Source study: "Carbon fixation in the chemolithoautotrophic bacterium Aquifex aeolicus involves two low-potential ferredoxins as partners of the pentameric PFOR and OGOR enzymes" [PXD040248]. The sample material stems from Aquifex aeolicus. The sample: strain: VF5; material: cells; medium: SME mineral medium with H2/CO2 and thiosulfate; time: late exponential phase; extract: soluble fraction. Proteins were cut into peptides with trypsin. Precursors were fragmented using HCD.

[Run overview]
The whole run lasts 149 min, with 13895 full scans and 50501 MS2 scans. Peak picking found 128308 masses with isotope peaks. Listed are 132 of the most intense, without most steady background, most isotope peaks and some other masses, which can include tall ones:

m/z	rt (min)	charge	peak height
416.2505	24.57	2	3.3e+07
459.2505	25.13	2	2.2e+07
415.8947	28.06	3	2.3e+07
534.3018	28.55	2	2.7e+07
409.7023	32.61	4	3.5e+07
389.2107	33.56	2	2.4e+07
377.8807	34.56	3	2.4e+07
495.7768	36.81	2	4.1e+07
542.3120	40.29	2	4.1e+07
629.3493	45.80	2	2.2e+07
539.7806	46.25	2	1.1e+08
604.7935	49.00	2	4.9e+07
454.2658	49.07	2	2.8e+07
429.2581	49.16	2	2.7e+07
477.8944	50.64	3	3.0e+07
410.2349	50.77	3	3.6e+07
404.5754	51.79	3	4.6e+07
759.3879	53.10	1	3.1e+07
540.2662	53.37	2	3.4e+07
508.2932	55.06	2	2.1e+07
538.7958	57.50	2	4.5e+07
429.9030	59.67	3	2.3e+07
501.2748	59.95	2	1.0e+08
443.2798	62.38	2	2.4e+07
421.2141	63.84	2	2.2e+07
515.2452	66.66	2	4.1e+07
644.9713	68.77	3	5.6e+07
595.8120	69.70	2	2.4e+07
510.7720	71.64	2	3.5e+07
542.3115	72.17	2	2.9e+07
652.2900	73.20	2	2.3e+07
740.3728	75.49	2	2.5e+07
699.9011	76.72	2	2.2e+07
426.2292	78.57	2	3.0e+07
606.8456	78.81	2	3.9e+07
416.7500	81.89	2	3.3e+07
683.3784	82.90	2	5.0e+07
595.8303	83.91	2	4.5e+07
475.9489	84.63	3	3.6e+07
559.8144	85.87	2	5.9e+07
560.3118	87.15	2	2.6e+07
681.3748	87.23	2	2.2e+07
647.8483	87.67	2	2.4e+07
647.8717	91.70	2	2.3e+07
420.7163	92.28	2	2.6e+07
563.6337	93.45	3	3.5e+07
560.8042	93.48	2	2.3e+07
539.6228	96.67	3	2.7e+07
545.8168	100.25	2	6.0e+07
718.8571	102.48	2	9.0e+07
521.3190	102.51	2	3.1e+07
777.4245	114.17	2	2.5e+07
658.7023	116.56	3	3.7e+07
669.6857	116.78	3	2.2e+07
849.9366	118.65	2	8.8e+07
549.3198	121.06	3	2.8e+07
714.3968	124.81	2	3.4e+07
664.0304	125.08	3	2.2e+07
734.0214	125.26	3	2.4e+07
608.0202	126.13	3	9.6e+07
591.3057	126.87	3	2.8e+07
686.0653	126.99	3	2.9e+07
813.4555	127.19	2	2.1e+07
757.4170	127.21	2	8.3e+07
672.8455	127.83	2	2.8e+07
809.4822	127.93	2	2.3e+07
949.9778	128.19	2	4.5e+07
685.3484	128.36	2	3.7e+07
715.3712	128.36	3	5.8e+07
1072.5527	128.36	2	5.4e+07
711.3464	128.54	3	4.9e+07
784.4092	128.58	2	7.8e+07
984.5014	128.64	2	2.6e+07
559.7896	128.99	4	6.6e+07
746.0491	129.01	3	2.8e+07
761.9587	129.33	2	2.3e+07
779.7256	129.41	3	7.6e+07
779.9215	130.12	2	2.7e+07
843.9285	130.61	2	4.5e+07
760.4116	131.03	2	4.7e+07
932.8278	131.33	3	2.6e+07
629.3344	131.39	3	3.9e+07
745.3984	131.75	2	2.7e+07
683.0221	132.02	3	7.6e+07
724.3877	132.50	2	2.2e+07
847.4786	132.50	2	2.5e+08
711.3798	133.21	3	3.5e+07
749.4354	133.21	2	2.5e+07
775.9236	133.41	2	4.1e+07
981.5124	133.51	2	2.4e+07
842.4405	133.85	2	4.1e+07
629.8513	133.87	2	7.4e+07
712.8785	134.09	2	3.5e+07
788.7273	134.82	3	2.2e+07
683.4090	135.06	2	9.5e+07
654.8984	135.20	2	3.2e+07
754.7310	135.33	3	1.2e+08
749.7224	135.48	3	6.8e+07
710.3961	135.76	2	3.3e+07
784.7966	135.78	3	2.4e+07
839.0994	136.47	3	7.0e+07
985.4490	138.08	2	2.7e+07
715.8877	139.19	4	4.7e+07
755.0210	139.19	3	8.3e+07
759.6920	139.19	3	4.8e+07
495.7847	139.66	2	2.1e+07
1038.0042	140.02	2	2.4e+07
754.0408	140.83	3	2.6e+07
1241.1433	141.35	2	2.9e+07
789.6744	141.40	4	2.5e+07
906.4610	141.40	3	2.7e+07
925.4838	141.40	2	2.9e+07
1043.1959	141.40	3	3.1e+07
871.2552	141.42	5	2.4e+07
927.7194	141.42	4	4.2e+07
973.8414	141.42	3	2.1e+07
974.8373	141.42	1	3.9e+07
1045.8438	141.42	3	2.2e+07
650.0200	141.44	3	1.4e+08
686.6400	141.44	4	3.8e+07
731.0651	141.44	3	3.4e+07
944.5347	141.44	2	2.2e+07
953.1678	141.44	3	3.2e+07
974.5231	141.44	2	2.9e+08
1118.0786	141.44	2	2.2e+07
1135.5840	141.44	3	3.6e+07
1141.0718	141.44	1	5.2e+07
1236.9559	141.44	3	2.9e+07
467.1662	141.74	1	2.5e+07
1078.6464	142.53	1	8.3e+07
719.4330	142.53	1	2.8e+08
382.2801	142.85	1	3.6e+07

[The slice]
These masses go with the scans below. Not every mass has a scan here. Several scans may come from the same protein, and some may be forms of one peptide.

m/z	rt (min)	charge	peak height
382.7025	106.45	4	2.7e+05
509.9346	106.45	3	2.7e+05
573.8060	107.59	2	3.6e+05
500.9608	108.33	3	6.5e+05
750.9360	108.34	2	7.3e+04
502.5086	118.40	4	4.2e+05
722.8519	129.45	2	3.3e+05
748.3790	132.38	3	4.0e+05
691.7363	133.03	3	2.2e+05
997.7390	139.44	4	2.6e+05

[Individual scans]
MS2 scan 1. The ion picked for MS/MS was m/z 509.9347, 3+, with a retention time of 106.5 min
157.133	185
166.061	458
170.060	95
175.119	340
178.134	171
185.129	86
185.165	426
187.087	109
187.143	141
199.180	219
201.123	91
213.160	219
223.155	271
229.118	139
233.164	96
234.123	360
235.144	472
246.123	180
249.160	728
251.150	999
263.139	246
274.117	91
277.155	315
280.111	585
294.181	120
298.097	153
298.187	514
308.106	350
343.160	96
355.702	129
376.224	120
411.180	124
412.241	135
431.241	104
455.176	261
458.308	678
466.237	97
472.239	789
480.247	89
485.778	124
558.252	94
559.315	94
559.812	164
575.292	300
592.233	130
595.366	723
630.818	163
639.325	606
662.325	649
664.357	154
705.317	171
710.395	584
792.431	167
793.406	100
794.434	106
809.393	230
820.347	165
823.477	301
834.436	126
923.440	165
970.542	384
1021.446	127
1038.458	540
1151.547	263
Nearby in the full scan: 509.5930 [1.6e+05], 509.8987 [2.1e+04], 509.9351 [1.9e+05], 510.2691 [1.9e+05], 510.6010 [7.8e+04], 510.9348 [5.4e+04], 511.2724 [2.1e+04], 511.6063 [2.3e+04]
Possible peptides: {"LHC[+57.0215]FFIDHGLLR": "firm, 99%"}
From: GMP synthase [glutamine-hydrolyzing] (guaA, O66601)
Ions assigned: y1 = 175.119, y4 = 458.308, y5 = 595.366, y5++ = 298.187, y6 = 710.395, y6++ = 355.702, y7 = 823.477, y7++ = 412.241, y8 = 970.542, y8++ = 485.778, y9++ = 559.315, y10++ = 639.325, y11+++ = 472.239, b2 = 251.150, b3 = 411.180, b4 = 558.252, b5 = 705.317, y10-NH3++ = 630.818, a2 = 223.155, C[+57.0215]FF internal = 455.176, HC[+57.0215]FF internal = 592.233
Likely interfering peptide: IYVLDNFSSGHFK (3+), giving b2 = 277.155, y2 = 294.181, b3 = 376.224, y3 = 431.241, y5 = 575.292, y6 = 662.325, y7 = 809.393, y8 = 923.440, y9 = 1038.458, y10 = 1151.547

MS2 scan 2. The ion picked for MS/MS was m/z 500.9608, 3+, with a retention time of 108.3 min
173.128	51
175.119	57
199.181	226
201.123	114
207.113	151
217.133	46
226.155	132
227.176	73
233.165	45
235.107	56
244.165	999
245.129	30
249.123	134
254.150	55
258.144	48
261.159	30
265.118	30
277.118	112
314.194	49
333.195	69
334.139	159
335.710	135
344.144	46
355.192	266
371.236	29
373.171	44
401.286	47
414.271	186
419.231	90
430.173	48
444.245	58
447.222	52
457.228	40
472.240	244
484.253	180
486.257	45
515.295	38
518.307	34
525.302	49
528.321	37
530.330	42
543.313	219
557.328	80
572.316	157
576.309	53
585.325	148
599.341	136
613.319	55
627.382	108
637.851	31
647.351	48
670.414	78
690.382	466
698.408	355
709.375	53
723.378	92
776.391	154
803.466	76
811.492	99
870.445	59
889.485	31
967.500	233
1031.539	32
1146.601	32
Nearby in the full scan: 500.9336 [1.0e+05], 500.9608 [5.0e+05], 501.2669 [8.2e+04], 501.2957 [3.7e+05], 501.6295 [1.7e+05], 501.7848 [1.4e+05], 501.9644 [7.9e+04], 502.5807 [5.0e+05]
Possible peptides: {"IIKEDVIFEGIPK": "firm, 99%"}
From: GMP synthase [glutamine-hydrolyzing] (guaA, O66601)
Ions assigned: y2 = 244.165, y4 = 414.271, y5 = 543.313, y6 = 690.382, y7 = 803.466, y10 = 1146.601, y11++ = 637.851, b2 = 227.176, b5 = 599.341, b6 = 698.408, b7 = 811.492, y2-H2O = 226.155, y5-H2O = 525.302, a2 = 199.181, a6 = 670.414, IF-CO internal = 233.165, FE-CO internal = 249.123, KE internal = 258.144, IF internal = 261.159, FE internal = 277.118, FEG internal = 334.139, EDV internal = 344.144, KED internal = 373.171, IFEG internal = 447.222, EDVI internal = 457.228, KEDV internal = 472.240, IKED internal = 486.257
Likely interfering peptide: YASLVPFFGSEKR (3+), giving y1 = 175.119, b2 = 235.107, y5 = 576.309, y6 = 723.378, y7 = 870.445, y8 = 967.500

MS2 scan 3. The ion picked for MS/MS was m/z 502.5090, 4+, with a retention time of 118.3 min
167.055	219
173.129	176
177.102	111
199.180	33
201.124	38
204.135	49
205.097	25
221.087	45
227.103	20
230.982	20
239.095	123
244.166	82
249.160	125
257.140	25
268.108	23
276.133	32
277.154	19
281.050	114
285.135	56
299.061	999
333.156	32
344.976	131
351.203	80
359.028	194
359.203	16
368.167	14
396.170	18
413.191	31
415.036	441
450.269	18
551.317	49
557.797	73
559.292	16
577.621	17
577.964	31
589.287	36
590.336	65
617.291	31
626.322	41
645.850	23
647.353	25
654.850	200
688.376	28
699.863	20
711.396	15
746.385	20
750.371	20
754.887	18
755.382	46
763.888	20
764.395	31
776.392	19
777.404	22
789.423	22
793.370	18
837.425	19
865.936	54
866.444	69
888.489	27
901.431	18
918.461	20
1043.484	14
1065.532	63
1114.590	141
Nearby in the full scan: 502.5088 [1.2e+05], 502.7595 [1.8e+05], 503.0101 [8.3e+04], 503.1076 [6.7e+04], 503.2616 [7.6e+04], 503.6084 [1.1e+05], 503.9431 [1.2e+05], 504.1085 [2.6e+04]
Possible peptides: {"IYGFQFHPEVTHTVFGK": "firm, 99%"}
From: GMP synthase [glutamine-hydrolyzing] (guaA, O66601)
Ions assigned: y2 = 204.135, y3 = 351.203, y4 = 450.269, y5 = 551.317, y6 = 688.376, y7 = 789.423, y8 = 888.489, y10 = 1114.590, y10++ = 557.797, y11++ = 626.322, y12++ = 699.863, y13++ = 763.888, y14++ = 837.425, y15++ = 865.936, y15+++ = 577.621, b2 = 277.154, y13-H2O++ = 754.887, y13-NH3++ = 755.382, a2 = 249.160, y13++ isotope = 764.395, y15++ isotope = 866.444

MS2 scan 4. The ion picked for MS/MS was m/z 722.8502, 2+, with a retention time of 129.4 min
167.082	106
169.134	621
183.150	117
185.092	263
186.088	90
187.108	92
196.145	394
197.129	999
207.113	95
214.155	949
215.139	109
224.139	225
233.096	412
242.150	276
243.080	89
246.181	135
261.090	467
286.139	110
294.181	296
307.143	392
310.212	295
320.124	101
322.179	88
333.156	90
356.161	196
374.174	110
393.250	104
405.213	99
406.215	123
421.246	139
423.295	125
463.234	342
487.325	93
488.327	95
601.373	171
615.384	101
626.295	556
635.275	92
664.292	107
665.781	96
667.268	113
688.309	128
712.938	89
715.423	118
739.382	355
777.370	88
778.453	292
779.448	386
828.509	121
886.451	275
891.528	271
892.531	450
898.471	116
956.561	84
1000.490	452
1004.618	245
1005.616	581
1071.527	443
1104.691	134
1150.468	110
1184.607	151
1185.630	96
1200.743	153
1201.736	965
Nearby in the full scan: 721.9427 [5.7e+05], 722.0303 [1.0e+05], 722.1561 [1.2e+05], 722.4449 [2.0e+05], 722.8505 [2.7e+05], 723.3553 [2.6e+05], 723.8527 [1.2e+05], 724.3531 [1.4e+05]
Possible peptides: {"EMLANFIYGVC[+57.0215]K": "firm, 99%"}
From: GMP synthase [glutamine-hydrolyzing] (guaA, O66601)
Ions assigned: y2 = 307.143, y3 = 406.215, y4 = 463.234, y5 = 626.295, y6 = 739.382, y7 = 886.451, y8 = 1000.490, y9 = 1071.527, y10 = 1184.607, b2 = 261.090, b3 = 374.174, b2-H2O = 243.080, b3-H2O = 356.161, b6-H2O = 688.309, a2 = 233.096, ANF internal = 333.156
Likely interfering peptide: QLPVILYQIQVK (2+), giving b2 = 242.150, y2 = 246.181, y4 = 487.325, y5 = 615.384, y7 = 891.528, y8 = 1004.618

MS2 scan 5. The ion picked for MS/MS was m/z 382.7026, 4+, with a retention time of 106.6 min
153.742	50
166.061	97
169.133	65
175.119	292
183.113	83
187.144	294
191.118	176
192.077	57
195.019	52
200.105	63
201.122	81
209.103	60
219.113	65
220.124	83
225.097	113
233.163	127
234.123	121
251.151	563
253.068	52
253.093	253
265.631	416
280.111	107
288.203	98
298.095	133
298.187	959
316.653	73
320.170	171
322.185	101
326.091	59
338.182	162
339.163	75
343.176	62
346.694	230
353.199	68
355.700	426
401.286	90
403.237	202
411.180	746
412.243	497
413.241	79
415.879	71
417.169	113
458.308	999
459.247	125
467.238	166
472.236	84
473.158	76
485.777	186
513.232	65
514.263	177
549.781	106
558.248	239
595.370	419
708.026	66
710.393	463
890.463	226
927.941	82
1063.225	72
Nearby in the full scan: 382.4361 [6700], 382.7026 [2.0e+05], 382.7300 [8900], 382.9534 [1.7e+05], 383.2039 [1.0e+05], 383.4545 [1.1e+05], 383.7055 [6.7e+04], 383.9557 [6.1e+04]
The same neutral mass as scan 1, in a different charge state and at about the same time. Recurring here: that scan's y4, y5, y5++, y6, y6++, y7++, y8++ and y11+++.
Possible peptides: {"LHC[+57.0215]FFIDHGLLR": "firm, 99%"}
From: GMP synthase [glutamine-hydrolyzing] (guaA, O66601)
Ions assigned: y1 = 175.119, y2 = 288.203, y3 = 401.286, y4 = 458.308, y5 = 595.370, y5++ = 298.187, y6 = 710.393, y6++ = 355.700, y7++ = 412.243, y8++ = 485.777, y11+++ = 472.236, b2 = 251.151, b3 = 411.180, b4 = 558.248, y6-H2O++ = 346.694, y7-H2O++ = 403.237, DH-CO internal = 225.097, DH internal = 253.093, HC[+57.0215] internal = 298.095

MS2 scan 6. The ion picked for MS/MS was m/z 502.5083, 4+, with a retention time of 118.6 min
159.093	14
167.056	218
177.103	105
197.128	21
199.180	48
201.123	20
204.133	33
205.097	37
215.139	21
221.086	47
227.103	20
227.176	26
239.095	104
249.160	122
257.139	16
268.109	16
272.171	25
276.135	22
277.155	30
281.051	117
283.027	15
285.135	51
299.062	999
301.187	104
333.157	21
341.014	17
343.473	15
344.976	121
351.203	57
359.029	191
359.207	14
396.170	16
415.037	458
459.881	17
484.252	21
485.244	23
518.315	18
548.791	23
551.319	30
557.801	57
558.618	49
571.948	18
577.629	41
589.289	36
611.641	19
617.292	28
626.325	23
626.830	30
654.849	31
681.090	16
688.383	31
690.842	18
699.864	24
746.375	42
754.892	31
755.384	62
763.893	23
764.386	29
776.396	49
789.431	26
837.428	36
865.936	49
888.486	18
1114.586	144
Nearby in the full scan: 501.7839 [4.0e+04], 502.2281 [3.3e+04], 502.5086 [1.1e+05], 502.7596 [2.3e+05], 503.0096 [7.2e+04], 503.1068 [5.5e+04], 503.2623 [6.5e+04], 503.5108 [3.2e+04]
The same precursor as scan 3 and at about the same time. The peaks in common include that scan's y10, y10++, y11++, y12++, y13++, y14++, y15++ and y15+++.
Possible peptides: {"IYGFQFHPEVTHTVFGK": "firm, 99%"}
From: GMP synthase [glutamine-hydrolyzing] (guaA, O66601)
Ions assigned: y2 = 204.133, y3 = 351.203, y5 = 551.319, y6 = 688.383, y7 = 789.431, y8 = 888.486, y10 = 1114.586, y10++ = 557.801, y11++ = 626.325, y12++ = 699.864, y13++ = 763.893, y14++ = 837.428, y14+++ = 558.618, y15++ = 865.936, y15+++ = 577.629, b2 = 277.155, y10-H2O++ = 548.791, y13-H2O++ = 754.892, y13-NH3++ = 755.384, a2 = 249.160, GFQ internal = 333.157, y11++ isotope = 626.830

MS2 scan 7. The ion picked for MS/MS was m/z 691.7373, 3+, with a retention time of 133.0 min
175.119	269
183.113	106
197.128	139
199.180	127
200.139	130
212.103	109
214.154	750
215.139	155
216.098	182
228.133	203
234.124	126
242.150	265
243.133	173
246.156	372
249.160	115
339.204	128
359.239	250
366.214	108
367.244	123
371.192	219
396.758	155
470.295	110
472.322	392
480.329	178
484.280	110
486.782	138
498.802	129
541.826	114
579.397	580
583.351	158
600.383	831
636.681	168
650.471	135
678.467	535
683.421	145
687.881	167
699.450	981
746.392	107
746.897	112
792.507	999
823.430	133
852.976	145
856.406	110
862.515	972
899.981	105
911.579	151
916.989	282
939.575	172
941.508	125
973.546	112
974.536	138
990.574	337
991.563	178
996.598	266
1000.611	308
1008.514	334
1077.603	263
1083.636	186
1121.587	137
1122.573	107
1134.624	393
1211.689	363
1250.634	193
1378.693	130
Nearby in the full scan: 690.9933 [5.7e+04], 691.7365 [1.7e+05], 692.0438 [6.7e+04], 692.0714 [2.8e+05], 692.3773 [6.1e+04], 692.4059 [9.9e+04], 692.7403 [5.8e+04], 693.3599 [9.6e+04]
Possible peptides: {"RPILVVNFGSQYVQLIAR": "firm, 99%"}
From: GMP synthase [glutamine-hydrolyzing] (guaA, O66601)
Ions assigned: y1 = 175.119, y2 = 246.156, y3 = 359.239, y4 = 472.322, y5 = 600.383, y6 = 699.450, y7 = 862.515, y8 = 990.574, y9 = 1077.603, y10 = 1134.624, b3 = 367.244, b4 = 480.329, b5 = 579.397, b6 = 678.467, b7 = 792.507, b7++ = 396.758, b8 = 939.575, b8++ = 470.295, b9 = 996.598, b9++ = 498.802, b10 = 1083.636, b11 = 1211.689, b12++ = 687.881, y5-NH3 = 583.351, y8-NH3 = 973.546, a6 = 650.471, a8 = 911.579, VQ-CO internal = 200.139, QL-CO internal = 214.154, SQ internal = 216.098, VQ internal = 228.133, QL internal = 242.150

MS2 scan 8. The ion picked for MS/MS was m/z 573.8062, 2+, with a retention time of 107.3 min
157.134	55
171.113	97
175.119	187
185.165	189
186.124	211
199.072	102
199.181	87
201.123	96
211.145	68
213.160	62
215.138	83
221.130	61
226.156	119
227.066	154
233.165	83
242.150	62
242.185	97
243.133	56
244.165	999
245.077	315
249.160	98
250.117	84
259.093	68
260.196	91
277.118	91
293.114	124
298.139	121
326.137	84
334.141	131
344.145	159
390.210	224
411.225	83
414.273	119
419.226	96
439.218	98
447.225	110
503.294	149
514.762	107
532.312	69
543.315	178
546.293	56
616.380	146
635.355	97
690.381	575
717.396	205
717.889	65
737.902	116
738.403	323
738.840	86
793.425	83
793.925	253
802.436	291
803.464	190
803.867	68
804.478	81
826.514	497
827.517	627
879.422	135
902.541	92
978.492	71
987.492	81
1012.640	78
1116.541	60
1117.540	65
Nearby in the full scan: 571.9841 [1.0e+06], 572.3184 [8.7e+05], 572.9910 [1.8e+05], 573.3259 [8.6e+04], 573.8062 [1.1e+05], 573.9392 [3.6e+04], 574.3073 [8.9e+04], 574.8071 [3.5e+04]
Relative to scan 2, the neutral mass is about 354.26 Da lighter. Recurring here: scan 2's y2, y4, y5, y6 and y7. Moved by the same mass: that scan's b5 to 245.077 (b2 here), b6 to 344.145 (b3 here).
Possible peptides: {"EDVIFEGIPK": "firm, 99%"}
From: GMP synthase [glutamine-hydrolyzing] (guaA, O66601)
Ions assigned: y2 = 244.165, y4 = 414.273, y5 = 543.315, y6 = 690.381, y7 = 803.464, y8 = 902.541, b2 = 245.077, b3 = 344.145, y2-H2O = 226.156, b2-H2O = 227.066, b3-H2O = 326.137, b4-H2O = 439.218, FEG internal = 334.141, IFEG internal = 447.225
Likely interfering peptide: LGLYEEGKPLILGSAR (3+), giving b2 = 171.113, y1 = 175.119, y4 = 390.210, y5 = 503.294, y6 = 616.380, y8 = 826.514

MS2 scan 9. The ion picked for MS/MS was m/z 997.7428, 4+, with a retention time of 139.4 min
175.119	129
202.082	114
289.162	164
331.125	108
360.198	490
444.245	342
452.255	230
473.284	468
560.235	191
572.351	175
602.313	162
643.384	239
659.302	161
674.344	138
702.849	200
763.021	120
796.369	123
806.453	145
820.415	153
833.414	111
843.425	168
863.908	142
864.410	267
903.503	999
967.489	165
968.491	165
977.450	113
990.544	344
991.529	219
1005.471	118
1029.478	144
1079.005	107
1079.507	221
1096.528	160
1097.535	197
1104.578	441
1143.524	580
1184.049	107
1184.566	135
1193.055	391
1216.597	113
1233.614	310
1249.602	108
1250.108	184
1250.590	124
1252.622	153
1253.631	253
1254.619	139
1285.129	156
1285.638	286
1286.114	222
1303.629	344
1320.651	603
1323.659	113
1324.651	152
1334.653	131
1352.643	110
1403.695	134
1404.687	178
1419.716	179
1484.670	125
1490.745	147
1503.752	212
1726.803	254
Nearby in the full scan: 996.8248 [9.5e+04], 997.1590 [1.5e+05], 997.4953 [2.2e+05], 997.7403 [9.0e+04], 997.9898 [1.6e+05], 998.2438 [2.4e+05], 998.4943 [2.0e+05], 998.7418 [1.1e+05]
Possible peptides: {"ESDVWMSHADKVVELPEGFEVLAVSENSPYAVIANR": "firm, 99%"}
From: GMP synthase [glutamine-hydrolyzing] (guaA, O66601)
Ions assigned: y1 = 175.119, y2 = 289.162, y3 = 360.198, y4 = 473.284, y5 = 572.351, y6 = 643.384, y7 = 806.453, y8 = 903.503, y8++ = 452.255, y9 = 990.544, y10 = 1104.578, y11 = 1233.614, y12 = 1320.651, y13 = 1419.716, y14 = 1490.745, y23++ = 1252.622, b13 = 1484.670, b15 = 1726.803, b15++ = 863.908, b18++ = 1005.471, b19++ = 1079.005, b20++ = 1143.524, b21++ = 1193.055, b22++ = 1249.602, b22+++ = 833.414, b23++ = 1285.129, b24++ = 1334.653, y11-NH3 = 1216.597, y12-NH3 = 1303.629, b21-H2O++ = 1184.049, NS internal = 202.082, SEN internal = 331.125, PEGFE internal = 560.235, PEGFEV internal = 659.302, b15++ isotope = 864.410, b19++ isotope = 1079.507, b22++ isotope = 1250.108, b23++ isotope = 1285.638
Likely interfering peptide: VDLVVFRENTDDVYAGVEFFAGTPEAK (3+), giving y4 = 444.245, y6 = 602.313, y8 = 820.415, y9 = 967.489, y10 = 1096.528, y13 = 1323.659

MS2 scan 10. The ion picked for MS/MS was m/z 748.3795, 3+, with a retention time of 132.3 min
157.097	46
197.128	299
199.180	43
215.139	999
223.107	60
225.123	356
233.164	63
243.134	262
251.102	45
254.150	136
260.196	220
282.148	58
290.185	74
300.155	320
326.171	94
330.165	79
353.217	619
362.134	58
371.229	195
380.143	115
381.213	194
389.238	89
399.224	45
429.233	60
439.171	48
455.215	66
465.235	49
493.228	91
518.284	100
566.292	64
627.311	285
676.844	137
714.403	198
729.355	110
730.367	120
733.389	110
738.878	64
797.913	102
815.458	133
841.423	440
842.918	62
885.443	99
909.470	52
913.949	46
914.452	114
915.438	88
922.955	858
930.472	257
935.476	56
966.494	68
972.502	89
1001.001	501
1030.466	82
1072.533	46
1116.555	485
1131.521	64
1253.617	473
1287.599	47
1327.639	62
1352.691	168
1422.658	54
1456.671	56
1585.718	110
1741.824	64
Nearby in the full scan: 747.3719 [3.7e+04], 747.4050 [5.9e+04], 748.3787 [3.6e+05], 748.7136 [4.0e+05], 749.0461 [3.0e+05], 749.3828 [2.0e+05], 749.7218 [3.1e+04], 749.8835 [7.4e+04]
Possible peptides: {"ELGVYSEIVHWDTPVEEIK": "firm, 99%"}
From: GMP synthase [glutamine-hydrolyzing] (guaA, O66601)
Ions assigned: y2 = 260.196, y3 = 389.238, y4 = 518.284, y6 = 714.403, y7 = 815.458, y8 = 930.472, y9 = 1116.555, y10 = 1253.617, y10++ = 627.311, y11 = 1352.691, y11++ = 676.844, y12++ = 733.389, y13++ = 797.913, y14++ = 841.423, y15++ = 922.955, y17++ = 1001.001, b2 = 243.134, b3 = 300.155, b4 = 399.224, y3-H2O = 371.229, y15-H2O++ = 913.949, y15-NH3++ = 914.452, b2-H2O = 225.123, b3-H2O = 282.148, b4-H2O = 381.213, a2 = 215.139, GV internal = 157.097, PV internal = 197.128, YS-CO internal = 223.107, YS internal = 251.102, PVE internal = 326.171, SEI internal = 330.165, YSE-H2O internal = 362.134, YSE internal = 380.143, SEIV internal = 429.233, HWD internal = 439.171, PVEE internal = 455.215, YSEI internal = 493.228

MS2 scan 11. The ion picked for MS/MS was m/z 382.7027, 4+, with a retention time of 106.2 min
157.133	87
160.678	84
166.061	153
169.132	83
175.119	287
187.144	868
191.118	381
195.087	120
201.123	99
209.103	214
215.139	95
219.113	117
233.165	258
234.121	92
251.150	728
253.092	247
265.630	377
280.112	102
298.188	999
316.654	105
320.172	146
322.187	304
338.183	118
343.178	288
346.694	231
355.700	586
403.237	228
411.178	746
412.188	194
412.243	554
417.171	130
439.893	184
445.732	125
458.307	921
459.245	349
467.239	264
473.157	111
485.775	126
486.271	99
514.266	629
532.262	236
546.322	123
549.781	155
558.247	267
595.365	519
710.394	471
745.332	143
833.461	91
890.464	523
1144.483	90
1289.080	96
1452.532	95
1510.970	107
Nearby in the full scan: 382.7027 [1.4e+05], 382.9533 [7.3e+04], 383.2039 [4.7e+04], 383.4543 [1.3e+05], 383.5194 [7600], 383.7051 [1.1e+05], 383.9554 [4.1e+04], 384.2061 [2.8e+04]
Same precursor as scan 5 and at about the same time. The peaks in common include scan 5's y1, y4, y5, y5++, y6, y6++, y7++ and y8++.
Possible peptides: {"LHC[+57.0215]FFIDHGLLR": "firm, 99%"}
From: GMP synthase [glutamine-hydrolyzing] (guaA, O66601)
Ions assigned: y1 = 175.119, y4 = 458.307, y5 = 595.365, y5++ = 298.188, y6 = 710.394, y6++ = 355.700, y7++ = 412.243, y8++ = 485.775, b2 = 251.150, b3 = 411.178, b4 = 558.247, y6-H2O++ = 346.694, y7-H2O++ = 403.237, HG internal = 195.087, DH internal = 253.092

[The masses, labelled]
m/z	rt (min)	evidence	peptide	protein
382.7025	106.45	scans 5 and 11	LHC[+57.0215]FFIDHGLLR	guaA
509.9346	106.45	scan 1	LHC[+57.0215]FFIDHGLLR	guaA
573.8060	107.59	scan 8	EDVIFEGIPK	guaA
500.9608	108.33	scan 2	IIKEDVIFEGIPK	guaA
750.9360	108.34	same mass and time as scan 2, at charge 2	IIKEDVIFEGIPK	guaA
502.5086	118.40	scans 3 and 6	IYGFQFHPEVTHTVFGK	guaA
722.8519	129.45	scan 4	EMLANFIYGVC[+57.0215]K	guaA
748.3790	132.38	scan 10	ELGVYSEIVHWDTPVEEIK	guaA
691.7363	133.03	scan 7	RPILVVNFGSQYVQLIAR	guaA
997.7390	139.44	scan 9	ESDVWMSHADKVVELPEGFEVLAVSENSPYAVIANR	guaA

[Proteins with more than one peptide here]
- Scans 1, 2, 3, 4, 5, 6, 7, 8, 9, 10 and 11: 8 peptides of GMP synthase [glutamine-hydrolyzing] (guaA, O66601). These scans cover residues 4-21, 25-43, 111-159, 163-191 and 243-254 of its 510 residues.